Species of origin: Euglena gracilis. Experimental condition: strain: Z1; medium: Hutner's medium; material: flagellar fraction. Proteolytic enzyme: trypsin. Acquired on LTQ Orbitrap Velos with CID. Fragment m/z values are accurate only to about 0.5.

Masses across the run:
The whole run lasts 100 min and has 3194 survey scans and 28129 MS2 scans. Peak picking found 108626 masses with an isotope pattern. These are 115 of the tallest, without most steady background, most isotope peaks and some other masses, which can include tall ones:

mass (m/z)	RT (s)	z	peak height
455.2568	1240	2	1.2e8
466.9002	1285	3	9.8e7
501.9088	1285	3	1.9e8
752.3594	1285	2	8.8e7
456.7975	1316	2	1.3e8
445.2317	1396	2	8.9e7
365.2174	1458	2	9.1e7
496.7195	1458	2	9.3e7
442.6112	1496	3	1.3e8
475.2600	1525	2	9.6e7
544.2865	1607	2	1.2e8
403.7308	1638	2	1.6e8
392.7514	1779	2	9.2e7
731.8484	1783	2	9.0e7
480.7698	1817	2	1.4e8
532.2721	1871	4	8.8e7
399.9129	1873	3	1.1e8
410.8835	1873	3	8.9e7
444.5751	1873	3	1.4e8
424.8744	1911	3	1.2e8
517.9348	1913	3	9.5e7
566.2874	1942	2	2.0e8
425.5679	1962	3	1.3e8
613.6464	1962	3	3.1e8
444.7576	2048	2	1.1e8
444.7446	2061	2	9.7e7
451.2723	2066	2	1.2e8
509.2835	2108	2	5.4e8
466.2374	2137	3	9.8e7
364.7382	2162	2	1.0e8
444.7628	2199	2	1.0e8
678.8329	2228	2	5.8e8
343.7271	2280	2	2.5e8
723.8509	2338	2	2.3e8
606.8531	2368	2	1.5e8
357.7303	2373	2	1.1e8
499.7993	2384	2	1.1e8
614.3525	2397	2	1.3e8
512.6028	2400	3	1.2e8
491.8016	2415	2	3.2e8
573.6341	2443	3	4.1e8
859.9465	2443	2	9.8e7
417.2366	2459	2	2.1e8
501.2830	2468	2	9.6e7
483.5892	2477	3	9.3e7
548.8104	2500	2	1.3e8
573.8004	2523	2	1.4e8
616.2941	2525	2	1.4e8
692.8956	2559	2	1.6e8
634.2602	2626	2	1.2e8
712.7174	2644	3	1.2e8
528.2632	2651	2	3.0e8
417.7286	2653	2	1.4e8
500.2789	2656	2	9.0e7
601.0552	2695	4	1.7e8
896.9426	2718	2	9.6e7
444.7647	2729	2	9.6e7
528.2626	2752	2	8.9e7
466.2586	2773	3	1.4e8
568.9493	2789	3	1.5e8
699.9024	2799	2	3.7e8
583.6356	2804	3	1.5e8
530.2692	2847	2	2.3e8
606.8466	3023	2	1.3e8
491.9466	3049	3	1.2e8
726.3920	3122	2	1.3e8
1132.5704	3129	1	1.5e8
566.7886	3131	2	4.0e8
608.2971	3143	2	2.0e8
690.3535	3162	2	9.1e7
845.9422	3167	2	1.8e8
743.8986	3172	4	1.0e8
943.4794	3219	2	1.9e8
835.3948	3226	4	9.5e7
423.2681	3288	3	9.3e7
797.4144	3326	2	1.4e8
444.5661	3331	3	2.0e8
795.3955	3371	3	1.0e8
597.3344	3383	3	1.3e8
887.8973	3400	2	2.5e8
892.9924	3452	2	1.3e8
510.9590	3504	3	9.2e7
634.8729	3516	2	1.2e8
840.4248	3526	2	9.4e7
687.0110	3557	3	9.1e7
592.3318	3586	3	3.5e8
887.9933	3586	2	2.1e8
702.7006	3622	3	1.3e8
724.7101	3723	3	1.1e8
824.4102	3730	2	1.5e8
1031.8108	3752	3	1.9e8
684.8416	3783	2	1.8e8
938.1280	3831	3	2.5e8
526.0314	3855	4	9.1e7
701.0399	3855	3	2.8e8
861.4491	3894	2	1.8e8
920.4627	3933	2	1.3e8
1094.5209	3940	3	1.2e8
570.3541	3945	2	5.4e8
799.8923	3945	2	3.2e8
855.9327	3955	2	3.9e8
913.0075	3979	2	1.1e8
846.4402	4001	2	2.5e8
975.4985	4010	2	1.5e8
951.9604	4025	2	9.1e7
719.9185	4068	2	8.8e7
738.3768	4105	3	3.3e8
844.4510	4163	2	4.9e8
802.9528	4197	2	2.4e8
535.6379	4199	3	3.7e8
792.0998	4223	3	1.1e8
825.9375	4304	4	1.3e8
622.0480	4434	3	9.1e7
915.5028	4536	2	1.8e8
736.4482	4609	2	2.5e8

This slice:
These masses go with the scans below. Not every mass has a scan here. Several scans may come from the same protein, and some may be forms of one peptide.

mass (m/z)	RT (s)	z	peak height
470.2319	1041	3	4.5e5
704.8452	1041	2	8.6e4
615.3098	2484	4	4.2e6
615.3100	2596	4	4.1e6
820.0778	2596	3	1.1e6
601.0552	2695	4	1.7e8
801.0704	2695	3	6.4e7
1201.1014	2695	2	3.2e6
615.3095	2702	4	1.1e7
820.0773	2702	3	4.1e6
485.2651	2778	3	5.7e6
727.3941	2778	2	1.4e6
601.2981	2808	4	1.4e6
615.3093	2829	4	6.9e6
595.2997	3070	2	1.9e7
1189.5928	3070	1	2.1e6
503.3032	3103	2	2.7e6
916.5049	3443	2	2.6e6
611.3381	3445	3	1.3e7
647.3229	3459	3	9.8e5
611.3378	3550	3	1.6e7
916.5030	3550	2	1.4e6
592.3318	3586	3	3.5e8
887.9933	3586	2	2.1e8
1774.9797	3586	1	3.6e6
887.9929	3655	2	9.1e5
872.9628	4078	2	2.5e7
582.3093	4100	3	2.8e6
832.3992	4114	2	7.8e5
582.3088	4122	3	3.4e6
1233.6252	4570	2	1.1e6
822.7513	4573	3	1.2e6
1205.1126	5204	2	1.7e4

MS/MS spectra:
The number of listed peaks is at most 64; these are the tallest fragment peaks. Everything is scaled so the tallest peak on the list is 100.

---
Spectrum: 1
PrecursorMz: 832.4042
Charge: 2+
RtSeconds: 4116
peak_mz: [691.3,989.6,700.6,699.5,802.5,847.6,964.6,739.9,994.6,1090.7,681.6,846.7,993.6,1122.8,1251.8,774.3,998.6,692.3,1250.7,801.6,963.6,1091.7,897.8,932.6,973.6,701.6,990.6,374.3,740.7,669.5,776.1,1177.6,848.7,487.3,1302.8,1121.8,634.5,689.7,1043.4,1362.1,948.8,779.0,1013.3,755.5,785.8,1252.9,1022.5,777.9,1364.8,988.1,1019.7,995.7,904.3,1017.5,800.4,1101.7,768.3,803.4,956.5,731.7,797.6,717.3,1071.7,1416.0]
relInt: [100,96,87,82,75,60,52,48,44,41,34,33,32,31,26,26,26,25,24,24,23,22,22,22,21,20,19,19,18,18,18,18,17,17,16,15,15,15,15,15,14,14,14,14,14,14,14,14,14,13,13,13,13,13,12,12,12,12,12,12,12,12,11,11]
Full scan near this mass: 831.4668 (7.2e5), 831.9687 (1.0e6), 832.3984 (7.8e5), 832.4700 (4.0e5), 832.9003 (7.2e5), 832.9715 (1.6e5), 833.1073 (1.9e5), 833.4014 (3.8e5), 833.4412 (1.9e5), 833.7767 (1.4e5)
Peak annotations: [(374.3, "y3 +AFH"), (487.3, "y4 +L"), (634.5, "y5 +F"), (691.3, "y6 +G"), (932.6, "y8 +LQ"), (989.6, "y9 +G"), (1090.7, "y10 +T"), (1250.7, "y11 +C(cam)"), (1364.8, "y12 +N"), (776.1, "y14++ +AD"), (973.6, "b9"), (1177.6, "b11 +GF"), (956.5, "b9-NH3"), (692.3, "y6 M+1"), (990.6, "y9 M+1"), (1091.7, "y10 M+1")]
Candidates, best first:
  LADNC(cam)TGLQGFLAFH [near certain, 99%]
Source protein: Tubulin alpha chain (TUBA, P33625, Euglena gracilis)

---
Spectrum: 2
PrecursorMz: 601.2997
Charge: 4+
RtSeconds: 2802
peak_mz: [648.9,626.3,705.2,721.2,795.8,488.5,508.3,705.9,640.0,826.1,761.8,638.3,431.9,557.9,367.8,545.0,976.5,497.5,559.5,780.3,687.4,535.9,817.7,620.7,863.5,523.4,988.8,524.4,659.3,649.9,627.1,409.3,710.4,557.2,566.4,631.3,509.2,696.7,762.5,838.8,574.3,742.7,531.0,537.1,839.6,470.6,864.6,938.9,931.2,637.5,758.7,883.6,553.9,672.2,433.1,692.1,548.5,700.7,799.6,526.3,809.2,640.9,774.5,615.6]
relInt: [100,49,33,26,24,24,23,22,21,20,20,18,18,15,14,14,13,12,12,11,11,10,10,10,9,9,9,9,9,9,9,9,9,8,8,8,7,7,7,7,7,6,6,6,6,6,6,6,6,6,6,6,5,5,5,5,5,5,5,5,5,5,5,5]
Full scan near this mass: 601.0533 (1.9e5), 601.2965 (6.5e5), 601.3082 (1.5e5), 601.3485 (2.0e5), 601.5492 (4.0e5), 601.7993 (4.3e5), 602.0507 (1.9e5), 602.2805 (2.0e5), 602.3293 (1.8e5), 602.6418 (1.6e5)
Peak annotations: [(409.3, "y3 +YAR"), (638.3, "y5 +NN(deam)"), (780.3, "y7 +AA"), (648.9, "y12++"), (705.2, "y13++ +I"), (761.8, "y14++ +L"), (826.1, "y15++ +Q"), (938.9, "y17++ +PE"), (721.2, "y19+++ +FH"), (526.3, "b4"), (863.5, "b7-NH3"), (976.5, "b8-NH3"), (508.3, "b4-H2O or y14+++"), (626.3, "b11++ or y17+++"), (864.6, "b7-NH3 M+1")]
Candidates, best first:
  QLFHPEQLISGKEDAANN(deam)YAR [toss-up, 50%]
  QLFHPEQLISGKEDAAN(deam)NYAR [toss-up, 45%]
Source protein: Tubulin alpha chain (TUBA, P33625, Euglena gracilis)

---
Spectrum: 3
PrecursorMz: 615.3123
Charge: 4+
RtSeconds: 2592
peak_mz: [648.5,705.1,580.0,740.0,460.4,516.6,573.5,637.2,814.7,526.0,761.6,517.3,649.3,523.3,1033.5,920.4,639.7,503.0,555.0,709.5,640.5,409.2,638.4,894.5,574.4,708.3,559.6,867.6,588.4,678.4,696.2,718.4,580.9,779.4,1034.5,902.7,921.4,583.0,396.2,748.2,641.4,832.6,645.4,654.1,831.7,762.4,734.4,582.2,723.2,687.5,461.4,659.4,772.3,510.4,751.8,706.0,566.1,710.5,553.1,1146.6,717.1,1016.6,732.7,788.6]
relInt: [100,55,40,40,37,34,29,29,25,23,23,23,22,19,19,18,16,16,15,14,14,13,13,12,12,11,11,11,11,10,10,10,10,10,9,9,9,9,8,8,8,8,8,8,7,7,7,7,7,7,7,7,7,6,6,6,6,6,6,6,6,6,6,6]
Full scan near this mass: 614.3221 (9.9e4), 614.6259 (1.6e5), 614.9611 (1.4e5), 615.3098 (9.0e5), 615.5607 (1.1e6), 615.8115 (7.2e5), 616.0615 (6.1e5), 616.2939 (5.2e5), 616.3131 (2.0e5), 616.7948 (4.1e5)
Peak annotations: [(409.2, "y3 +YAR"), (523.3, "y4 +N"), (637.2, "y5 +N"), (708.3, "y6 +A"), (779.4, "y7 +A"), (894.5, "y8 +D"), (648.5, "y12++"), (705.1, "y13++ +I"), (761.6, "y14++ +L"), (740.0, "y19+++"), (526.0, "b8++"), (718.4, "b12++"), (920.4, "b7-NH3"), (1033.5, "b8-NH3"), (1146.6, "b9-NH3"), (645.4, "b11-H2O++"), (709.5, "b12-H2O++"), (1016.6, "b18-H2O++"), (638.4, "y5 M+1"), (921.4, "b7-NH3 M+1"), (1034.5, "b8-NH3 M+1")]
Candidates, best first:
  QLFH(cam)PEQLISGKEDAANNYAR [likely, 65%]
  QLFHPE(cam)QLISGKEDAANNYAR [long shot, 5%]
Source protein: Tubulin alpha chain (TUBA, P33625, Euglena gracilis), if the peptide is right

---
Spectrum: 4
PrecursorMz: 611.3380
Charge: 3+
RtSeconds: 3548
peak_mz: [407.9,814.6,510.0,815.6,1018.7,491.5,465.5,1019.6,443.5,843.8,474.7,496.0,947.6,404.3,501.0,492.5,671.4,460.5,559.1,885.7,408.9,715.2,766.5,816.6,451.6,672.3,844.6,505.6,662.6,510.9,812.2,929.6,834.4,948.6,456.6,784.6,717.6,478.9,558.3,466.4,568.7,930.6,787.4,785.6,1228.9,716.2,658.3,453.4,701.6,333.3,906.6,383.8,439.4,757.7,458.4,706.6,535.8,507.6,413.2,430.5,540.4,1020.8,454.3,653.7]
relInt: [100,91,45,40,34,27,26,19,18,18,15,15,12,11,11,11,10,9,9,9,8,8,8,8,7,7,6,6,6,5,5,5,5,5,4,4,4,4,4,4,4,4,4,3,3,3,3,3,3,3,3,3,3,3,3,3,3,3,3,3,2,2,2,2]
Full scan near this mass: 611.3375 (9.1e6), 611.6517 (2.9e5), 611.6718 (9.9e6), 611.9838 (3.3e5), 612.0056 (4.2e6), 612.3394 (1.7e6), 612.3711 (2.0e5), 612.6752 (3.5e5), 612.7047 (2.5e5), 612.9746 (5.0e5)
Peak annotations: [(333.3, "y2 +E(cam)K"), (404.3, "y3 +A"), (491.5, "y4 +S"), (717.6, "y6 +II"), (814.6, "y7 +P"), (407.9, "y7++"), (885.7, "y8 +A"), (443.5, "y8++"), (784.6, "b7"), (947.6, "b8 +Y"), (474.7, "b8++"), (1018.7, "b9 +A"), (510.0, "b9++"), (1228.9, "b11 +PI"), (671.4, "b12++ +I"), (715.2, "b13++ +S"), (843.8, "b15++ +AE(cam)"), (929.6, "b8-H2O"), (465.5, "b8-H2O++"), (501.0, "b9-H2O++"), (492.5, "y4 M+1"), (815.6, "y7 M+1"), (930.6, "b8-H2O M+1"), (948.6, "b8 M+1"), (1019.6, "b9 M+1")]
Candidates, best first:
  IHFVLSSYAPIISAE(cam)K [very likely, 85%]
Source protein: Tubulin alpha chain (TUBA, P33625, Euglena gracilis)

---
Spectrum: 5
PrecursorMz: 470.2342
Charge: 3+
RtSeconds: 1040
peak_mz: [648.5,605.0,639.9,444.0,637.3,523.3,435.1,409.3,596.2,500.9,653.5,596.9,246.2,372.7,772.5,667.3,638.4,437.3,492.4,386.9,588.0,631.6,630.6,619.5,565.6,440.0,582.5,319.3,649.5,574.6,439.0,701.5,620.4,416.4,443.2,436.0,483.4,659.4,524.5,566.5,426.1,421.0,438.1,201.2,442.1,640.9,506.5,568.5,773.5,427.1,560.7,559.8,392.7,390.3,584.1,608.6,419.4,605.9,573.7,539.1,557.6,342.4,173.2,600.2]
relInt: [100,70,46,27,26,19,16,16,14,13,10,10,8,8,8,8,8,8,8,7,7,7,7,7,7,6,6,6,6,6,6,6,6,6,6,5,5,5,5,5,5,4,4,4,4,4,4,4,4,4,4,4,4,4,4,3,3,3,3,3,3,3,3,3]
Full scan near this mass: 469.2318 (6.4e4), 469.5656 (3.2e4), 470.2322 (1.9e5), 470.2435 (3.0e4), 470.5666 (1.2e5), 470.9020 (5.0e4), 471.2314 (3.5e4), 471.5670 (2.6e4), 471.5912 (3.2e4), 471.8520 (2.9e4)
Peak annotations: [(246.2, "y2 +AR"), (409.3, "y3 +Y"), (523.3, "y4 +N"), (637.3, "y5 +N"), (390.3, "y7++ +AA"), (605.0, "y11++"), (648.5, "y12++ +S"), (201.2, "b2 +IS"), (701.5, "b7"), (772.5, "b8 +A"), (444.0, "b9++ +N"), (500.9, "b10++ +N"), (435.1, "b9-H2O++"), (173.2, "a2"), (524.5, "y4 M+1"), (638.4, "y5 M+1"), (773.5, "b8 M+1")]
Candidates, best first:
  ISGKEDAANNYAR [near certain, 99%]
Source protein: Tubulin alpha chain (TUBA, P33625, Euglena gracilis)

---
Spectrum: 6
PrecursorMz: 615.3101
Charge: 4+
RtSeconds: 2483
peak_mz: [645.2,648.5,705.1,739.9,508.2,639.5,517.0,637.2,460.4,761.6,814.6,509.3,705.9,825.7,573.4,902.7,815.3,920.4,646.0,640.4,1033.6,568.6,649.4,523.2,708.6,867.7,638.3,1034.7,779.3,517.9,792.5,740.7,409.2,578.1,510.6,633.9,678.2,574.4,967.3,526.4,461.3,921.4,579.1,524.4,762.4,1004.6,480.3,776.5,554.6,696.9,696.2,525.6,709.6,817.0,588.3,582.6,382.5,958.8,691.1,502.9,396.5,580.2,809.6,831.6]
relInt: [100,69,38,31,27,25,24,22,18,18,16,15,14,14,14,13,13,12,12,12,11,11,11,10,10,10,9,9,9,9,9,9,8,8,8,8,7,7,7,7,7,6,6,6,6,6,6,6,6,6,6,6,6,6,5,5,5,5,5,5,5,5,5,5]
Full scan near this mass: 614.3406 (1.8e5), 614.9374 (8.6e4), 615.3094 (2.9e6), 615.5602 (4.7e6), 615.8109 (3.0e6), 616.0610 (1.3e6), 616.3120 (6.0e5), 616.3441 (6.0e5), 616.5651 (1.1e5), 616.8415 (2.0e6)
Relative to scan 5, the neutral mass is about 1049.53 Da heavier. Recurring here: that scan's y3, y4, y5 and y12++.
Peak annotations: [(409.2, "y3 +YAR"), (523.2, "y4 +N"), (637.2, "y5 +N"), (779.3, "y7 +AA"), (648.5, "y12++"), (705.1, "y13++ +I"), (761.6, "y14++ +L"), (825.7, "y15++ +Q"), (739.9, "y19+++"), (920.4, "b7-NH3"), (508.2, "b4-H2O or y14+++"), (645.2, "y17+++ or b11-H2O++"), (638.3, "y5 M+1"), (921.4, "b7-NH3 M+1")]
Candidates, best first:
  QLFHPE(cam)QLISGKEDAANNYAR [likely, 70%]
Source protein: Tubulin alpha chain (TUBA, P33625, Euglena gracilis), if the peptide is right

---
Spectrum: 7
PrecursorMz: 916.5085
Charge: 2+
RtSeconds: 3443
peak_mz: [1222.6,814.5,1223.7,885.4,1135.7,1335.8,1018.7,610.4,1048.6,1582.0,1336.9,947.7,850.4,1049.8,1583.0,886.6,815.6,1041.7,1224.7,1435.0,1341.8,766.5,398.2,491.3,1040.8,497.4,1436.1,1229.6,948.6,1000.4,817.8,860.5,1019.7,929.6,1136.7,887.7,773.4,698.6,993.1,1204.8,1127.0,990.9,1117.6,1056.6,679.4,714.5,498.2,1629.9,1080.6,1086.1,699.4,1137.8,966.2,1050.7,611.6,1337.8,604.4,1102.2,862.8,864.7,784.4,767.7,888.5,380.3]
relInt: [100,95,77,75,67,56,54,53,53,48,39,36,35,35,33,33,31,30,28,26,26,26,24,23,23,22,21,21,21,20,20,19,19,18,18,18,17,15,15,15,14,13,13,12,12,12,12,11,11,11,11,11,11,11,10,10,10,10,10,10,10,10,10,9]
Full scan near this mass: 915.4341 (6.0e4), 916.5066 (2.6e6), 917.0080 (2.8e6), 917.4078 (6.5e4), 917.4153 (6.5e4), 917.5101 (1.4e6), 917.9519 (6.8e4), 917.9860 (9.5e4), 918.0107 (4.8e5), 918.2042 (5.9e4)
Same neutral mass as scan 4, in a different charge state, but 2 min earlier. Shared peaks include that scan's b7, b8, b9, y4, y7 and y8.
Peak annotations: [(491.3, "y4"), (604.4, "y5 +I"), (814.5, "y7 +PI"), (885.4, "y8 +A"), (1048.6, "y9 +Y"), (1135.7, "y10 +S"), (1222.6, "y11 +S"), (1335.8, "y12 +L"), (1582.0, "y14 +FV"), (398.2, "b3 +IHF"), (497.4, "b4 +V"), (610.4, "b5 +L"), (784.4, "b7 +SS"), (947.7, "b8 +Y"), (1018.7, "b9 +A"), (1341.8, "b12 +PII"), (1117.6, "y10-H2O"), (380.3, "b3-H2O"), (679.4, "b6-H2O"), (766.5, "b7-H2O"), (767.7, "b7-H2O M+1"), (815.6, "y7 M+1"), (886.6, "y8 M+1"), (948.6, "b8 M+1"), (1019.7, "b9 M+1"), (1049.8, "y9 M+1"), (1136.7, "y10 M+1"), (1223.7, "y11 M+1"), (1336.9, "y12 M+1"), (1583.0, "y14 M+1")]
Candidates, best first:
  IHFVLSSYAPIISAE(cam)K [likely, 70%]
Source protein: Tubulin alpha chain (TUBA, P33625, Euglena gracilis), if the peptide is right

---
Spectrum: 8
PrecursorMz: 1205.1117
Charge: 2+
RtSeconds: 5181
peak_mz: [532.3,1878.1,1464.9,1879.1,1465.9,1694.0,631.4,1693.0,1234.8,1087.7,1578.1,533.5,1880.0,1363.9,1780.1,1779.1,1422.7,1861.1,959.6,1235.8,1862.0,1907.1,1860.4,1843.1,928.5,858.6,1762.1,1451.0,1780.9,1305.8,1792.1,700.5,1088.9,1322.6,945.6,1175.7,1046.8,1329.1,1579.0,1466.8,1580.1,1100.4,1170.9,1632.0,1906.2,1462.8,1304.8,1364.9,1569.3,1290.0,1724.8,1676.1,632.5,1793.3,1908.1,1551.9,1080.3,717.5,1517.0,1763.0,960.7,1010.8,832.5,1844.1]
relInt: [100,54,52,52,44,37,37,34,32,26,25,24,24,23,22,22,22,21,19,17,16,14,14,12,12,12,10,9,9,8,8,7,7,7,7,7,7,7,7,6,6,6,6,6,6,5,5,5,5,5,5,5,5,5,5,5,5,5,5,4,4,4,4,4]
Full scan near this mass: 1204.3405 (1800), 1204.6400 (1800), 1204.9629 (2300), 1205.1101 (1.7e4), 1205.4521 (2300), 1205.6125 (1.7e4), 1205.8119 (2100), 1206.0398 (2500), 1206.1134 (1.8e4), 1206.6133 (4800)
Peak annotations: [(532.3, "y4"), (631.4, "y5 +V"), (858.6, "y7 +NL"), (959.6, "y8 +T"), (1087.7, "y9 +Q"), (1234.8, "y10 +F"), (1363.9, "y11 +E"), (1464.9, "y12 +T"), (1578.1, "y13 +I"), (1693.0, "y14 +D"), (1792.1, "y15 +V"), (1906.2, "y16 +N"), (717.5, "b7"), (832.5, "b8 +D"), (945.6, "b9 +I"), (1046.8, "b10 +T"), (1175.7, "b11 +E"), (1322.6, "b12 +F"), (1451.0, "b13 +Q"), (1551.9, "b14 +T"), (1779.1, "b16 +NL"), (1878.1, "b17 +V"), (1676.1, "y14-NH3"), (700.5, "b7-NH3"), (928.5, "b9-NH3"), (1304.8, "b12-H2O"), (1305.8, "b12-NH3"), (1762.1, "b16-NH3"), (1861.1, "b17-NH3"), (533.5, "y4 M+1"), (632.5, "y5 M+1"), (960.7, "y8 M+1"), (1088.9, "y9 M+1"), (1235.8, "y10 M+1"), (1364.9, "y11 M+1"), (1465.9, "y12 M+1"), (1579.0, "y13 M+1"), (1694.0, "y14 M+1"), (1763.0, "b16-NH3 M+1"), (1780.1, "b16 M+1"), (1793.3, "y15 M+1"), (1862.0, "b17-NH3 M+1"), (1879.1, "b17 M+1")]
Candidates, best first:
  FDGALNVDITEFQTNLVPYPR [near certain, 99%]
Source protein: Tubulin alpha chain (TUBA, P33625, Euglena gracilis)

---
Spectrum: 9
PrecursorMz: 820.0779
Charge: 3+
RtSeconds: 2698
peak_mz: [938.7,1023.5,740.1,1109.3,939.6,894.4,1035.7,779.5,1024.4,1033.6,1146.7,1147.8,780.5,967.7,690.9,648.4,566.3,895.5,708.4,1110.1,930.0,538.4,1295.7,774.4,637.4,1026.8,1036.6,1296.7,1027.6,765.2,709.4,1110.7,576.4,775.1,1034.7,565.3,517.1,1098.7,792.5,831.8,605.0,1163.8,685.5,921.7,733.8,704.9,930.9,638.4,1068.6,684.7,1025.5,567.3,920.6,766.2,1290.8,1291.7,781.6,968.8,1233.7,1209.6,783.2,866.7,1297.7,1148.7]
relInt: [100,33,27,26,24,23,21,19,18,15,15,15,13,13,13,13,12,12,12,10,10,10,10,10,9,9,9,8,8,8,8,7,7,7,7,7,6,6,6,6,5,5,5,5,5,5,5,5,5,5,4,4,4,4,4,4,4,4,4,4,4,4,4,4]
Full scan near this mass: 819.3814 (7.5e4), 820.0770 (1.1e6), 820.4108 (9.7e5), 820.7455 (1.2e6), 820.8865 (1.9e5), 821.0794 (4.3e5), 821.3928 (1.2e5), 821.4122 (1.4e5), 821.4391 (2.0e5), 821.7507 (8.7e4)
Relative to scan 5, the neutral mass is about 1049.53 Da heavier. Shared peaks include scan 5's y5, y11++ and y12++. Moved by the same mass: scan 5's y2 to 1295.7 (y12 here).
Peak annotations: [(637.4, "y5"), (708.4, "y6 +A"), (779.5, "y7 +A"), (894.4, "y8 +D"), (1023.5, "y9 +E"), (576.4, "y10++ +K"), (605.0, "y11++ +G"), (1295.7, "y12 +S"), (648.4, "y12++"), (704.9, "y13++ +I"), (938.7, "y17++"), (1035.7, "y18++ +H(cam)"), (690.9, "y18+++"), (1109.3, "y19++ +F"), (740.1, "y19+++"), (1163.8, "b9"), (1026.8, "y18-H2O++"), (565.3, "b4-H2O"), (566.3, "b4-NH3"), (792.5, "b6-NH3"), (920.6, "b7-NH3"), (1033.6, "b8-NH3"), (1146.7, "b9-NH3"), (638.4, "y5 M+1"), (895.5, "y8 M+1"), (1024.4, "y9 M+1"), (1034.7, "b8-NH3 M+1"), (1296.7, "y12 M+1")]
Candidates, best first:
  QLFH(cam)PEQLISGKEDAANNYAR [very likely, 90%]
Source protein: Tubulin alpha chain (TUBA, P33625, Euglena gracilis)

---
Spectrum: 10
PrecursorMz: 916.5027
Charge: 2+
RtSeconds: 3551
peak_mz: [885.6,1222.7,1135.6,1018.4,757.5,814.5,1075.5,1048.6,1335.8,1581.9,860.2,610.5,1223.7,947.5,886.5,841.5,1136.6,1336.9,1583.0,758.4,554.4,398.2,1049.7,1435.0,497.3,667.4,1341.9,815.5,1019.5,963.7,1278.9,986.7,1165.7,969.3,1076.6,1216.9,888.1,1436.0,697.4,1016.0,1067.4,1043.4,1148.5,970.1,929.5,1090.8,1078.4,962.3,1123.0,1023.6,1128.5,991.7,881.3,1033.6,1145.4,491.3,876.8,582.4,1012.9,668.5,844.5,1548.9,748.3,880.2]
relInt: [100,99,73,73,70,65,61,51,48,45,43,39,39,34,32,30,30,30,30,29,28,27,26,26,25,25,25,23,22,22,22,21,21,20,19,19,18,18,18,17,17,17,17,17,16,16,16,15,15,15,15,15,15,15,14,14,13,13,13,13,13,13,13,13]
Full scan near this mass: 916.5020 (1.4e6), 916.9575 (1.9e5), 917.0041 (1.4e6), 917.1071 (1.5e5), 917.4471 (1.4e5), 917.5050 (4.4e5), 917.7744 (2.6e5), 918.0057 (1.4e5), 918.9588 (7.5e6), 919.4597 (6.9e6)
The same neutral mass as scan 4, in a different charge state and at about the same time. Recurring here: scan 4's b8, y4, y7 and y8.
Peak annotations: [(491.3, "y4"), (814.5, "y7 +PII"), (885.6, "y8 +A"), (1048.6, "y9 +Y"), (1135.6, "y10 +S"), (1222.7, "y11 +S"), (1335.8, "y12 +L"), (1435.0, "y13 +V"), (1581.9, "y14 +F"), (860.2, "y15++ +H"), (398.2, "b3 +IHF"), (497.3, "b4 +V"), (610.5, "b5 +L"), (697.4, "b6 +S"), (947.5, "b8 +SY"), (1341.9, "b12"), (929.5, "b8-H2O"), (582.4, "a5"), (815.5, "y7 M+1"), (886.5, "y8 M+1"), (1049.7, "y9 M+1"), (1136.6, "y10 M+1"), (1223.7, "y11 M+1"), (1336.9, "y12 M+1"), (1436.0, "y13 M+1"), (1583.0, "y14 M+1")]
Candidates, best first:
  IHFVLSSYAPIISAE(cam)K [likely, 70%]
Source protein: Tubulin alpha chain (TUBA, P33625, Euglena gracilis), if the peptide is right

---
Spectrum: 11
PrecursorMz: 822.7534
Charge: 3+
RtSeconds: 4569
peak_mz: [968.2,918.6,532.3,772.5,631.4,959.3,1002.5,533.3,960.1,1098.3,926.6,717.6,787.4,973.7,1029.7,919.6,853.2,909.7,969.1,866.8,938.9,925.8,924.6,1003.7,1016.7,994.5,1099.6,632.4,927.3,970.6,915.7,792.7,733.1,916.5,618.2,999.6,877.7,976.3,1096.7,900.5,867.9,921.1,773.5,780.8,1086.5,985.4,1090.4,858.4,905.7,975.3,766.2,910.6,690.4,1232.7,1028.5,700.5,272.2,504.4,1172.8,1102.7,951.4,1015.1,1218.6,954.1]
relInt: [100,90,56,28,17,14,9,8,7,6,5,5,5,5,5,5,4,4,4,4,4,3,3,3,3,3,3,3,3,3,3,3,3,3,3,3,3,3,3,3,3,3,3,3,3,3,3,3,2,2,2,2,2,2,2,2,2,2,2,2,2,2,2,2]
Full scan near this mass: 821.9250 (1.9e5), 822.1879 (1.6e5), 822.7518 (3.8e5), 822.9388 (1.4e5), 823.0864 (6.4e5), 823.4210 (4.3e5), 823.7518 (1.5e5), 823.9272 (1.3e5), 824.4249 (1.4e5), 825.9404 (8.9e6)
Relative to scan 8, this peptide measures about 57.03 Da heavier. Recurring here: that scan's y4, y5 and y7. Moved by the same mass: scan 8's b9 to 1002.5, b11 to 1232.7.
Peak annotations: [(272.2, "y2 +PR"), (532.3, "y4 +PY"), (631.4, "y5 +V"), (858.4, "y7 +NL"), (733.1, "y12++"), (1102.7, "y19++"), (504.4, "b5"), (1002.5, "b9"), (1232.7, "b11 +TE"), (690.4, "b12++ +F"), (918.6, "b16++"), (968.2, "b17++ +V"), (533.3, "y4 M+1"), (632.4, "y5 M+1"), (1003.7, "b9 M+1")]
Candidates, best first:
  FDGALNVD(cam)ITEFQTNLVPYPR [likely, 65%]
  FDGALNVDITE(cam)FQTNLVPYPR [long shot, 5%]
Source protein: Tubulin alpha chain (TUBA, P33625, Euglena gracilis), if the peptide is right

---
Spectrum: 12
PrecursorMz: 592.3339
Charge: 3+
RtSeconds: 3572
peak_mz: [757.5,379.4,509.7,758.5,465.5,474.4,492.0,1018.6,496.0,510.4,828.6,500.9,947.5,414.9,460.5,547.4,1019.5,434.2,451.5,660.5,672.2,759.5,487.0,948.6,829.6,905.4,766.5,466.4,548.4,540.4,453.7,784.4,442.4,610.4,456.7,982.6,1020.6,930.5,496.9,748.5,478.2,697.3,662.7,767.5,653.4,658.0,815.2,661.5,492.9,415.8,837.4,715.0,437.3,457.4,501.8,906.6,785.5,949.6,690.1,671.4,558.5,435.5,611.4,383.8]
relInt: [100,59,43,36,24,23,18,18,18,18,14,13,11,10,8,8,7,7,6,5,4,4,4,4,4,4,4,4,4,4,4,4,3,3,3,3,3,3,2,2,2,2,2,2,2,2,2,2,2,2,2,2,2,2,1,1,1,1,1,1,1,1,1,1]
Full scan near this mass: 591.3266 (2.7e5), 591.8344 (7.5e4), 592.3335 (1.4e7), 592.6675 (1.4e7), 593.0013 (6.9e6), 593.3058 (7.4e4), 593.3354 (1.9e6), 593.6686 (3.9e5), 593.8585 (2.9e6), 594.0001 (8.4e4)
Compared with scan 4, the neutral mass is about 57.01 Da lighter. Shared peaks include scan 4's b7, b8, b8++, b9 and b9++. Shifted by that mass, divided by the ion's charge: that scan's y4 to 434.2, y6 to 660.5, y7 to 757.5, y7++ to 379.4, y8 to 828.6.
Peak annotations: [(434.2, "y4"), (547.4, "y5 +I"), (660.5, "y6 +I"), (757.5, "y7 +P"), (379.4, "y7++"), (828.6, "y8 +A"), (414.9, "y8++"), (610.4, "b5"), (697.3, "b6 +S"), (784.4, "b7 +S"), (947.5, "b8 +Y"), (474.4, "b8++"), (1018.6, "b9 +A"), (509.7, "b9++"), (766.5, "b7-H2O"), (465.5, "b8-H2O++"), (500.9, "b9-H2O++"), (611.4, "b5 M+1"), (661.5, "y6 M+1"), (758.5, "y7 M+1"), (767.5, "b7-H2O M+1"), (785.5, "b7 M+1"), (829.6, "y8 M+1"), (948.6, "b8 M+1"), (1019.5, "b9 M+1")]
Candidates, best first:
  IHFVLSSYAPIISAEK [near certain, 99%]
Source protein: Tubulin alpha chain (TUBA, P33625, Euglena gracilis)

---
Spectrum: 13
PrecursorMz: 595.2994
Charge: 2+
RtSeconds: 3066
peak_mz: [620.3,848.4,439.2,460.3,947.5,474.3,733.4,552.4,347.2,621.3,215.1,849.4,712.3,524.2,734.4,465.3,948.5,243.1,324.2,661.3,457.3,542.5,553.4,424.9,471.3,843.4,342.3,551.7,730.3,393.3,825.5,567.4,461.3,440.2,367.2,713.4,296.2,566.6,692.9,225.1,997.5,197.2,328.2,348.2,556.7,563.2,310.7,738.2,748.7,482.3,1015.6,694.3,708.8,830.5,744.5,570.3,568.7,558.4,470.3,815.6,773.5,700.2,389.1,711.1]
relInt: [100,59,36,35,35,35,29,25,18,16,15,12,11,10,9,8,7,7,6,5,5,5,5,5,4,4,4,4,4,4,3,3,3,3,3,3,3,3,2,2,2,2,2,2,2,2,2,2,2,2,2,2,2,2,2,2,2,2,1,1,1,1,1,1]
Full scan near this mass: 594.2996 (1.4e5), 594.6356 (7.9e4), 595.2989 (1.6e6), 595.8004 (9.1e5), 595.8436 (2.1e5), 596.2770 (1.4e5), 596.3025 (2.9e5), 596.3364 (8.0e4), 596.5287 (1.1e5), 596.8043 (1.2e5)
Peak annotations: [(347.2, "y2 +D(cam)R"), (460.3, "y3 +L"), (620.3, "y4 +C(cam)"), (733.4, "y5 +L"), (367.2, "y5++"), (848.4, "y6 +D"), (424.9, "y6++"), (947.5, "y7 +V"), (474.3, "y7++"), (243.1, "b2 +EI"), (342.3, "b3 +V"), (457.3, "b4 +D"), (570.3, "b5 +L"), (730.3, "b6 +C(cam)"), (843.4, "b7 +L"), (465.3, "y7-H2O++"), (225.1, "b2-H2O"), (324.2, "b3-H2O"), (439.2, "b4-H2O"), (552.4, "b5-H2O"), (712.3, "b6-H2O"), (825.5, "b7-H2O"), (997.5, "b8-H2O"), (215.1, "a2"), (440.2, "b4-H2O M+1"), (461.3, "y3 M+1"), (621.3, "y4 M+1"), (713.4, "b6-H2O M+1"), (734.4, "y5 M+1"), (849.4, "y6 M+1"), (948.5, "y7 M+1")]
Candidates, best first:
  EIVDLC(cam)LD(cam)R [very likely, 90%]
Source protein: Tubulin alpha chain (TUBA, P33625, Euglena gracilis)

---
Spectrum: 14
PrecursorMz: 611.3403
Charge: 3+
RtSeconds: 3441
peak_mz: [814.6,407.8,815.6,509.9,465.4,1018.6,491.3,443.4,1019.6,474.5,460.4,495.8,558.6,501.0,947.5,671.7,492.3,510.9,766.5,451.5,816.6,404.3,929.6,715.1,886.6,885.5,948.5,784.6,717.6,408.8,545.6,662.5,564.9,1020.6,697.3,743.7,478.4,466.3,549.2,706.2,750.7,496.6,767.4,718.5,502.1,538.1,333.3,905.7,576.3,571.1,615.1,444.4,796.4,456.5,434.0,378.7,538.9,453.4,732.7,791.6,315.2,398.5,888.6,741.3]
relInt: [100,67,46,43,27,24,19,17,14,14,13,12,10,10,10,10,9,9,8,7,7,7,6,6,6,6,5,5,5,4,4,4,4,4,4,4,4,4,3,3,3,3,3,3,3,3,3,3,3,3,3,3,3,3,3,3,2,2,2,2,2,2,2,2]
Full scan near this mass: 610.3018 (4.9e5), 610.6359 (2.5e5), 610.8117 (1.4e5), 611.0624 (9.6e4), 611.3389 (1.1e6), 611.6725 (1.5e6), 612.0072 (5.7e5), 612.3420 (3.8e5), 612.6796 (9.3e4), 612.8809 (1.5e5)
Same precursor as scan 4, but 2 min earlier. Recurring here: that scan's y2, y3, y4, y6, y7, y7++, y8 and y8++.
Peak annotations: [(333.3, "y2 +E(cam)K"), (404.3, "y3 +A"), (491.3, "y4 +S"), (717.6, "y6 +II"), (814.6, "y7 +P"), (407.8, "y7++"), (885.5, "y8 +A"), (443.4, "y8++"), (791.6, "y14++"), (784.6, "b7"), (947.5, "b8 +Y"), (474.5, "b8++"), (1018.6, "b9 +A"), (509.9, "b9++"), (558.6, "b10++ +P"), (671.7, "b12++ +II"), (315.2, "y2-H2O"), (766.5, "b7-H2O"), (929.6, "b8-H2O"), (465.4, "b8-H2O++"), (501.0, "b9-H2O++"), (767.4, "b7-H2O M+1"), (815.6, "y7 M+1"), (948.5, "b8 M+1"), (1019.6, "b9 M+1")]
Candidates, best first:
  IHFVLSSYAPIISAE(cam)K [likely, 70%]
Source protein: Tubulin alpha chain (TUBA, P33625, Euglena gracilis), if the peptide is right

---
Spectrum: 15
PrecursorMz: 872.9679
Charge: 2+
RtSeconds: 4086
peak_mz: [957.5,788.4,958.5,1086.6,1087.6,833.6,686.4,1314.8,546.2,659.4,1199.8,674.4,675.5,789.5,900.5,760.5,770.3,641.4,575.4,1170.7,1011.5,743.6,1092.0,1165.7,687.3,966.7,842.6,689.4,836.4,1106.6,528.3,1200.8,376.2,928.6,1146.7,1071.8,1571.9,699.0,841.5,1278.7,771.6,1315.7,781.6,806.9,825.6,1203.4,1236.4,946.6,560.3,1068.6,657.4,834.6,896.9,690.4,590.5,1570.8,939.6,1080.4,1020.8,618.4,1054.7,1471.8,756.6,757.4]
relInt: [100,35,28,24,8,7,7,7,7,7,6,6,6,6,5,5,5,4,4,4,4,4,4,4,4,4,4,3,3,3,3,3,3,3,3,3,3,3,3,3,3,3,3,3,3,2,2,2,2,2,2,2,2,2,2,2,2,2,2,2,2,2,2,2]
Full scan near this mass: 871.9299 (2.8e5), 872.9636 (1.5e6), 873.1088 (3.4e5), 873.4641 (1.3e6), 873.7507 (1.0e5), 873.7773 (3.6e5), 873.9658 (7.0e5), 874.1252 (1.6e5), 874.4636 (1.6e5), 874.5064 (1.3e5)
Peak annotations: [(575.4, "y4"), (674.4, "y5 +V"), (957.5, "y8 +PSV"), (1086.6, "y9 +E"), (1199.8, "y10 +L"), (546.2, "b5"), (659.4, "b6 +L"), (788.4, "b7 +E"), (1071.8, "b10 +PSV"), (1170.7, "b11 +V"), (1471.8, "b13 +D(cam)E"), (1570.8, "b14 +V"), (657.4, "y5-NH3"), (842.6, "y7-H2O"), (939.6, "y8-H2O"), (1068.6, "y9-H2O"), (528.3, "b5-H2O"), (641.4, "b6-H2O"), (770.3, "b7-H2O"), (760.5, "a7"), (789.5, "b7 M+1"), (958.5, "y8 M+1"), (1087.6, "y9 M+1"), (1200.8, "y10 M+1")]
Candidates, best first:
  AVFLDLEPSVVD(cam)EVR [toss-up, 45%]
  AVFLDLEPSVVDE(cam)VR [long shot, 30%]
Source protein: Tubulin alpha chain (TUBA, P33625, Euglena gracilis), if the peptide is right

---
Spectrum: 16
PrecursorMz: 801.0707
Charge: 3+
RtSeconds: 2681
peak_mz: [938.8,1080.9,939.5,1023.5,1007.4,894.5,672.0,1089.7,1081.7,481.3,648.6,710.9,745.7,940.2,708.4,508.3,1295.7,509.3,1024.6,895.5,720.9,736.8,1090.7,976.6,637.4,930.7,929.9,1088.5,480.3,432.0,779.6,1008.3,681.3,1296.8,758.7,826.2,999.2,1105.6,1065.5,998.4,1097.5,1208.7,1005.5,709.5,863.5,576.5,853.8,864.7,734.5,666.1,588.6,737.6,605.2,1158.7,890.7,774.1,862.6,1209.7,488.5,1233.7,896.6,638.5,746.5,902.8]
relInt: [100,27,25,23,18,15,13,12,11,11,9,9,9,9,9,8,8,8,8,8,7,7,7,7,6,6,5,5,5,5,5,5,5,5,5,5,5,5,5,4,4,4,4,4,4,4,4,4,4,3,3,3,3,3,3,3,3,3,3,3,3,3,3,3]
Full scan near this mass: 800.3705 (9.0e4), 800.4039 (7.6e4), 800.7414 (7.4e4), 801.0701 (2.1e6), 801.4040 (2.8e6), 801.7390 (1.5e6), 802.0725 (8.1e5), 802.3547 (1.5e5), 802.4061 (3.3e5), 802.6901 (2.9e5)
Compared with scan 9, this peptide measures about 57.02 Da lighter. The peaks in common include that scan's y6, y7, y8, y9, y10++, y12, y12++ and y17++. Moved by the same mass, divided by the ion's charge: that scan's y18++ to 1007.4, y18+++ to 672.0, y19++ to 1080.9.
Peak annotations: [(637.4, "y5"), (708.4, "y6 +A"), (779.6, "y7 +A"), (894.5, "y8 +D"), (1023.5, "y9 +E"), (576.5, "y10++ +K"), (1208.7, "y11 +G"), (1295.7, "y12 +S"), (648.6, "y12++"), (938.8, "y17++"), (1007.4, "y18++ +H"), (672.0, "y18+++"), (1080.9, "y19++ +F"), (940.2, "b17++"), (1005.5, "y9-H2O"), (734.5, "b6-H2O"), (862.6, "b7-H2O"), (1089.7, "b9-NH3"), (1233.7, "b11-NH3"), (745.7, "b13-H2O++"), (508.3, "b4-H2O or y14+++"), (638.5, "y5 M+1"), (709.5, "y6 M+1"), (895.5, "y8 M+1"), (1024.6, "y9 M+1"), (1090.7, "b9-NH3 M+1"), (1209.7, "y11 M+1"), (1296.8, "y12 M+1")]
Candidates, best first:
  QLFHPEQLISGKEDAANNYAR [near certain, 99%]
Source protein: Tubulin alpha chain (TUBA, P33625, Euglena gracilis)

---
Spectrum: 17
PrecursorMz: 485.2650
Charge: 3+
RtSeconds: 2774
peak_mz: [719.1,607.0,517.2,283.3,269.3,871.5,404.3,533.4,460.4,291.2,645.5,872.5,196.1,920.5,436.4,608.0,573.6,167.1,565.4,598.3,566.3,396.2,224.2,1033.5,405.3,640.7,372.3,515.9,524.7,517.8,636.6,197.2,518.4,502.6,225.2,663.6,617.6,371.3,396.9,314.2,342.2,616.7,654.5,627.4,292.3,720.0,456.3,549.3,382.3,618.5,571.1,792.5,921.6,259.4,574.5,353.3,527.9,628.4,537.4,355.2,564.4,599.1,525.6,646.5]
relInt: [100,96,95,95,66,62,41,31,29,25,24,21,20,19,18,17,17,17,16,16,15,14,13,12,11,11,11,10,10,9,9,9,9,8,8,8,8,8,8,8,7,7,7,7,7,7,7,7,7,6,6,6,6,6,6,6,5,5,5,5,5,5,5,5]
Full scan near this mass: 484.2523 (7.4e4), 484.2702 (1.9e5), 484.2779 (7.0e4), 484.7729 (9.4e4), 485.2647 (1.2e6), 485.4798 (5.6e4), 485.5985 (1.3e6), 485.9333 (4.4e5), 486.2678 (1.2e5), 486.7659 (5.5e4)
Relative to scan 9, this peptide measures about 1004.44 Da lighter. Moved by the same mass, divided by the ion's charge: scan 9's y12 to 291.2 (y3 here), y17++ to 436.4 (y8++ here), y18++ to 533.4 (y9++ here), y19++ to 607.0 (y10++ here).
Peak annotations: [(291.2, "y3 +SGK"), (404.3, "y4 +I"), (259.4, "y5++ +L"), (871.5, "y8 +PEQ"), (436.4, "y8++"), (533.4, "y9++ +H(cam)"), (607.0, "y10++ +F"), (663.6, "y11++ +L"), (627.4, "y6-H2O"), (314.2, "y6-H2O++"), (224.2, "b2-H2O"), (371.3, "b3-H2O"), (372.3, "b3-NH3"), (396.2, "b6-H2O++"), (460.4, "b7-H2O++"), (1033.5, "b8-NH3"), (573.6, "b9-H2O++"), (517.2, "y5 or b8-H2O++"), (598.3, "y10-NH3++ or y10-H2O++"), (645.5, "y6 or b11-H2O++"), (872.5, "y8 M+1")]
Candidates, best first:
  QLFH(cam)PEQLISGK [very likely, 90%]
Source protein: Tubulin alpha chain (TUBA, P33625, Euglena gracilis)

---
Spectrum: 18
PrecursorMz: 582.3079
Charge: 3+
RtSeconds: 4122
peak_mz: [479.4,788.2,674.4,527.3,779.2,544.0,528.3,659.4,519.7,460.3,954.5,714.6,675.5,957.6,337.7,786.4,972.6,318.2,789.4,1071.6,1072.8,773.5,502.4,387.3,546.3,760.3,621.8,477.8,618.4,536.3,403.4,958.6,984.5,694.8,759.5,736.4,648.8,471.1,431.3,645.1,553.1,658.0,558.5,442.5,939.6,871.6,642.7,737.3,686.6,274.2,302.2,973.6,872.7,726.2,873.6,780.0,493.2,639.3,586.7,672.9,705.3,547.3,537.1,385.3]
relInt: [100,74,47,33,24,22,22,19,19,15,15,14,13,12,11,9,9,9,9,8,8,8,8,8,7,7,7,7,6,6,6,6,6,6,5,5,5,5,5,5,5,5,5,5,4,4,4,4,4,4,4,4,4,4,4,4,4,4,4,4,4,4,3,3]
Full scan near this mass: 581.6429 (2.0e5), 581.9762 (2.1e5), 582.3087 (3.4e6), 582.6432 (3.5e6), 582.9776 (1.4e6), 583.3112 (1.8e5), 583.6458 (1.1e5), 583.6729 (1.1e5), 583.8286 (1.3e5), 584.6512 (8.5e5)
Peak annotations: [(274.2, "y2 +VR"), (460.3, "y3 +E(cam)"), (674.4, "y5 +VD"), (337.7, "y5++"), (773.5, "y6 +V"), (387.3, "y6++"), (957.6, "y8 +PS"), (479.4, "y8++"), (544.0, "y9++ +E"), (658.0, "y11++ +DL"), (714.6, "y12++ +L"), (788.2, "y13++ +F"), (318.2, "b3 +AVF"), (431.3, "b4 +L"), (546.3, "b5 +D"), (659.4, "b6 +L"), (972.6, "b9 +EPS"), (1071.6, "b10 +V"), (786.4, "b14++"), (939.6, "y8-H2O"), (954.5, "b9-H2O"), (527.3, "b10-H2O++"), (403.4, "a4"), (547.3, "b5 M+1"), (675.5, "y5 M+1"), (958.6, "y8 M+1"), (973.6, "b9 M+1")]
Candidates, best first:
  AVFLDLEPSVVDE(cam)VR [toss-up, 40%]
  AVFLDLEPSVVD(cam)EVR [long shot, 35%]
Source protein: Tubulin alpha chain (TUBA, P33625, Euglena gracilis), if the peptide is right

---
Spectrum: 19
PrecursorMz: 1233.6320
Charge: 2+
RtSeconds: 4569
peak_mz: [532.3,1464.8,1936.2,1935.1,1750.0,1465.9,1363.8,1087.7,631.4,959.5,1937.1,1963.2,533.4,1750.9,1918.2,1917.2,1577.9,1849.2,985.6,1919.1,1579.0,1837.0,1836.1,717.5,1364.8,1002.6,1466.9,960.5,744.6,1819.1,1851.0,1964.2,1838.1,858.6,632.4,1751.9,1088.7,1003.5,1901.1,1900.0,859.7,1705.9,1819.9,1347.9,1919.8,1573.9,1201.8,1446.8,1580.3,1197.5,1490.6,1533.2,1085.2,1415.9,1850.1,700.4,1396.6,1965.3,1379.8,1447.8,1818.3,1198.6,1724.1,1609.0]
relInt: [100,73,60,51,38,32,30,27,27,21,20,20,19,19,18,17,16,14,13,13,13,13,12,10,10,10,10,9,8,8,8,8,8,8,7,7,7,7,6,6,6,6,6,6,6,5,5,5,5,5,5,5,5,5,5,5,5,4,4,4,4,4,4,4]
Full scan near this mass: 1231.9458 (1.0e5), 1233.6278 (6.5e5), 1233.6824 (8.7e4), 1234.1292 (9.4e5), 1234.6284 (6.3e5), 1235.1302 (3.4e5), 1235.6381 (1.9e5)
Relative to scan 8, the neutral mass is about 57.04 Da heavier. The peaks in common include that scan's y4, y5, y7, y8, y9, y11, y12 and y13. Moved by the same mass: scan 8's b9 to 1002.6, b12 to 1379.8, b14 to 1609.0, b16 to 1836.1, b17 to 1935.1.
Peak annotations: [(532.3, "y4"), (631.4, "y5 +V"), (744.6, "y6 +L"), (858.6, "y7 +N"), (959.5, "y8 +T"), (1087.7, "y9 +Q"), (1363.8, "y11 +EF"), (1464.8, "y12 +T"), (1577.9, "y13 +I"), (1750.0, "y14 +D(cam)"), (1849.2, "y15 +V"), (1963.2, "y16 +N"), (717.5, "b7"), (1002.6, "b9 +D(cam)I"), (1379.8, "b12 +TEF"), (1609.0, "b14 +QT"), (1836.1, "b16 +NL"), (1935.1, "b17 +V"), (1446.8, "y12-H2O"), (700.4, "b7-NH3"), (985.6, "b9-NH3"), (1705.9, "b15-NH3"), (1819.1, "b16-NH3"), (533.4, "y4 M+1"), (632.4, "y5 M+1"), (960.5, "y8 M+1"), (1003.5, "b9 M+1"), (1088.7, "y9 M+1"), (1364.8, "y11 M+1"), (1465.9, "y12 M+1"), (1579.0, "y13 M+1"), (1750.9, "y14 M+1"), (1819.9, "b16-NH3 M+1"), (1837.0, "b16 M+1"), (1850.1, "y15 M+1"), (1936.2, "b17 M+1"), (1964.2, "y16 M+1")]
Candidates, best first:
  FDGALNVD(cam)ITEFQTNLVPYPR [very likely, 90%]
Source protein: Tubulin alpha chain (TUBA, P33625, Euglena gracilis)

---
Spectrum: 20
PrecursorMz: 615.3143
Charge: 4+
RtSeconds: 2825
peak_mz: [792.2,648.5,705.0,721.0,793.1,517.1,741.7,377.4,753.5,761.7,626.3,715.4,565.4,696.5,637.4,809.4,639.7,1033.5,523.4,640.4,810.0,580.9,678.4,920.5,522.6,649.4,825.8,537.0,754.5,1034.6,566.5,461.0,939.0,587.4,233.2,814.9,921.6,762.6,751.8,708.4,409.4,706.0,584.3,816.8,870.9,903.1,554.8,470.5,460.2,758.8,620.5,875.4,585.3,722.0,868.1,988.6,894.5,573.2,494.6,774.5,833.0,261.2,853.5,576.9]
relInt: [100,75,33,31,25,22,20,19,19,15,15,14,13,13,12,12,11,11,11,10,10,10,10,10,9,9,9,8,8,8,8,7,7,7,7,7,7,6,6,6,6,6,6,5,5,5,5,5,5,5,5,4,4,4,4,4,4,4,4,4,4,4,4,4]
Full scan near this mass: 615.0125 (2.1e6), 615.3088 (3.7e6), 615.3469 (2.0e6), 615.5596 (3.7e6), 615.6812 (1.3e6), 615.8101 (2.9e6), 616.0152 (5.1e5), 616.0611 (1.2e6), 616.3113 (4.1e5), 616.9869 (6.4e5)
Peak annotations: no assignments
Candidates, best first: unknown

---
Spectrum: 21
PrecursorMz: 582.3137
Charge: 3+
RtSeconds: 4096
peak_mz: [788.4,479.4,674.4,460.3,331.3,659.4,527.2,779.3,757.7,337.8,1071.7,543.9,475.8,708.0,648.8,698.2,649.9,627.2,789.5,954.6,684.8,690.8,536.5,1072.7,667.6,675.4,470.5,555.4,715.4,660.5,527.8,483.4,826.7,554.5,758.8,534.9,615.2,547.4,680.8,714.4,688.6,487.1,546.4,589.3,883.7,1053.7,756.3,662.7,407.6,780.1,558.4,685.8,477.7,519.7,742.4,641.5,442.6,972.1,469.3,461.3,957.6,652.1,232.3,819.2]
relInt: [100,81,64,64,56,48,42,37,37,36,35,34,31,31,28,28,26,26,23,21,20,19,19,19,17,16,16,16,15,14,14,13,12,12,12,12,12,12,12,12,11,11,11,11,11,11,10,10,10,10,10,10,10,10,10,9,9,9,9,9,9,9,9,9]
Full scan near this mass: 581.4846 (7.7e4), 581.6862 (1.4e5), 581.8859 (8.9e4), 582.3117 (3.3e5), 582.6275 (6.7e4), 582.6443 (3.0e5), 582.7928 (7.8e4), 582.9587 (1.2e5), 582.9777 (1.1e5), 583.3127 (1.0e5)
Peak annotations: no assignments
Candidates, best first: unknown

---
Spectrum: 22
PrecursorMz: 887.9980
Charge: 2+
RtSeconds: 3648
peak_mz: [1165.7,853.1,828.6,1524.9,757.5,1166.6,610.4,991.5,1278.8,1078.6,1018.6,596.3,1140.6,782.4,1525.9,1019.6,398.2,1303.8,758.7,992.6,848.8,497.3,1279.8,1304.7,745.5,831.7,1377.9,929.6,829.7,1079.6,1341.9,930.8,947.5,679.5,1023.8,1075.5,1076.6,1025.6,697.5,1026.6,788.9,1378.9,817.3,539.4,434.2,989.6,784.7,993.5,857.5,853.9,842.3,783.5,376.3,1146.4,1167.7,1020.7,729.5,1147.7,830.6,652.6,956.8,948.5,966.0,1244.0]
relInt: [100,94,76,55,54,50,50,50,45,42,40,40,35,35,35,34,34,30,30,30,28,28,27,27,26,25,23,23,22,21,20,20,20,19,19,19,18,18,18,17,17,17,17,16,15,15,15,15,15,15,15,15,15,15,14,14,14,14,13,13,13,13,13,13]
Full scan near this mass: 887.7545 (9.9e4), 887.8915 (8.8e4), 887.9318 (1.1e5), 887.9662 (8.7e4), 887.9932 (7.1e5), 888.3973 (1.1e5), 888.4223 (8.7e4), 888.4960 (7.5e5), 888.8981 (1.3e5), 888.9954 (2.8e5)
Same neutral mass as scan 12, at another charge. Recurring here: that scan's b5, b6, b7, b8, b9, y4, y7 and y8.
Peak annotations: [(434.2, "y4"), (757.5, "y7 +PII"), (828.6, "y8 +A"), (991.5, "y9 +Y"), (1078.6, "y10 +S"), (1165.7, "y11 +S"), (1278.8, "y12 +L"), (1377.9, "y13 +V"), (1524.9, "y14 +F"), (831.7, "y15++ +H"), (398.2, "b3 +IHF"), (497.3, "b4 +V"), (610.4, "b5 +L"), (697.5, "b6 +S"), (784.7, "b7 +S"), (947.5, "b8 +Y"), (1018.6, "b9 +A"), (1341.9, "b12 +PII"), (679.5, "b6-H2O"), (929.6, "b8-H2O"), (829.7, "y8 M+1"), (948.5, "b8 M+1"), (992.6, "y9 M+1"), (1079.6, "y10 M+1"), (1166.6, "y11 M+1"), (1279.8, "y12 M+1"), (1378.9, "y13 M+1"), (1525.9, "y14 M+1")]
Candidates, best first:
  IHFVLSSYAPIISAEK [near certain, 99%]
Source protein: Tubulin alpha chain (TUBA, P33625, Euglena gracilis)

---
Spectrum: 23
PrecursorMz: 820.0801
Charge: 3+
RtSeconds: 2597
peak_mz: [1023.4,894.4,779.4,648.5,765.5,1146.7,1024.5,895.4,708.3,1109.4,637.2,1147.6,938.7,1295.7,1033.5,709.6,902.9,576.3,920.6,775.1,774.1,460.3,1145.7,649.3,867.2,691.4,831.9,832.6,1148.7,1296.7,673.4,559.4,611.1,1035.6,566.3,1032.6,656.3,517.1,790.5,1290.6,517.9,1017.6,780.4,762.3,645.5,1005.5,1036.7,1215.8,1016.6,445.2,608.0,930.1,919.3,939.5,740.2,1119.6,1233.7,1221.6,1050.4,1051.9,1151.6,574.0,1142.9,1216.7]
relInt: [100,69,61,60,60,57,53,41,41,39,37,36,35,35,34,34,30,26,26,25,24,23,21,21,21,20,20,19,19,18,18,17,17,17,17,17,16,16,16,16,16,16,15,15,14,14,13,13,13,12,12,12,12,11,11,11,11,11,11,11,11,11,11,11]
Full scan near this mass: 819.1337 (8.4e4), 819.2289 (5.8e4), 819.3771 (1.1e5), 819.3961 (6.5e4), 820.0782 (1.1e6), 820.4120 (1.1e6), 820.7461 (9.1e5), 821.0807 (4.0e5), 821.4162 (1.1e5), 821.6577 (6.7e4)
The same precursor as scan 9, but 2 min earlier. The peaks in common include scan 9's y8, y9, y10++, y12, y12++, y17++, y18++ and y19++.
Peak annotations: [(637.2, "y5"), (708.3, "y6 +A"), (779.4, "y7 +A"), (894.4, "y8 +D"), (1023.4, "y9 +E"), (1151.6, "y10 +K"), (576.3, "y10++"), (1295.7, "y12 +SG"), (648.5, "y12++"), (938.7, "y17++"), (1035.6, "y18++ +H(cam)"), (1109.4, "y19++ +F"), (1142.9, "b20++"), (566.3, "b4-NH3"), (1033.5, "b8-NH3"), (645.5, "b11-H2O++"), (1016.6, "b18-H2O++"), (762.3, "y7-NH3 or b20+++"), (780.4, "y7 M+1"), (895.4, "y8 M+1"), (1024.5, "y9 M+1"), (1296.7, "y12 M+1")]
Candidates, best first:
  QLFH(cam)PEQLISGKEDAANNYAR [very likely, 85%]
Source protein: Tubulin alpha chain (TUBA, P33625, Euglena gracilis)

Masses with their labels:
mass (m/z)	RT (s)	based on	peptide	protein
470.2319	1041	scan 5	ISGKEDAANNYAR	TUBA
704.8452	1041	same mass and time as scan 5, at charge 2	ISGKEDAANNYAR	TUBA
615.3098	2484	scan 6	QLFHPE(cam)QLISGKEDAANNYAR (uncertain)	TUBA, if the peptide is right
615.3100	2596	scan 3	QLFH(cam)PEQLISGKEDAANNYAR (uncertain)	TUBA, if the peptide is right
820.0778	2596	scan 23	QLFH(cam)PEQLISGKEDAANNYAR	TUBA
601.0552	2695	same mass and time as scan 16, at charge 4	QLFHPEQLISGKEDAANNYAR	TUBA
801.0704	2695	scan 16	QLFHPEQLISGKEDAANNYAR	TUBA
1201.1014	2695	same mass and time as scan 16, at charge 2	QLFHPEQLISGKEDAANNYAR	TUBA
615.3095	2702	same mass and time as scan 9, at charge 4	QLFH(cam)PEQLISGKEDAANNYAR	TUBA
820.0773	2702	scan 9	QLFH(cam)PEQLISGKEDAANNYAR	TUBA
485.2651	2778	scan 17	QLFH(cam)PEQLISGK	TUBA
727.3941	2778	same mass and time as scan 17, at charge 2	QLFH(cam)PEQLISGK	TUBA
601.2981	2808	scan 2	QLFHPEQLISGKEDAANN(deam)YAR (site uncertain)	TUBA
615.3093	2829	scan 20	unassigned	-
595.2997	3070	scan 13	EIVDLC(cam)LD(cam)R	TUBA
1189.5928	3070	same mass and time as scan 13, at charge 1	EIVDLC(cam)LD(cam)R	TUBA
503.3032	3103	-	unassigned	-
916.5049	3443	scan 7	IHFVLSSYAPIISAE(cam)K (uncertain)	TUBA, if the peptide is right
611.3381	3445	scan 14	IHFVLSSYAPIISAE(cam)K (uncertain)	TUBA, if the peptide is right
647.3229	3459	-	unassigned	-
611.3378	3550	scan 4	IHFVLSSYAPIISAE(cam)K	TUBA
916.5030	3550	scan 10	IHFVLSSYAPIISAE(cam)K (uncertain)	TUBA, if the peptide is right
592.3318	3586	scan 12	IHFVLSSYAPIISAEK	TUBA
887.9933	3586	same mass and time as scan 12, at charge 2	IHFVLSSYAPIISAEK	TUBA
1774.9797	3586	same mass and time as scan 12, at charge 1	IHFVLSSYAPIISAEK	TUBA
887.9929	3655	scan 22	IHFVLSSYAPIISAEK	TUBA
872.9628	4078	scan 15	AVFLDLEPSVVD(cam)EVR (only a guess)	TUBA, if the peptide is right
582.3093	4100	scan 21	unassigned	-
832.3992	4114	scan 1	LADNC(cam)TGLQGFLAFH	TUBA
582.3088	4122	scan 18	AVFLDLEPSVVDE(cam)VR (only a guess)	TUBA, if the peptide is right
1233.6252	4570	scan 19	FDGALNVD(cam)ITEFQTNLVPYPR	TUBA
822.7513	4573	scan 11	FDGALNVD(cam)ITEFQTNLVPYPR (uncertain)	TUBA, if the peptide is right
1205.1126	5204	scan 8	FDGALNVDITEFQTNLVPYPR	TUBA

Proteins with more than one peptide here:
- Scans 1, 2, 4, 5, 8, 9, 12, 13, 16, 17, 19, 22 and 23: 7 peptides of Tubulin alpha chain (TUBA, P33625, Euglena gracilis). These scans cover residues 85-105, 113-121, 125-139 and 244-280 of its 451 residues. Scans 3, 6, 7, 10, 11, 14, 15 and 18 may belong here too.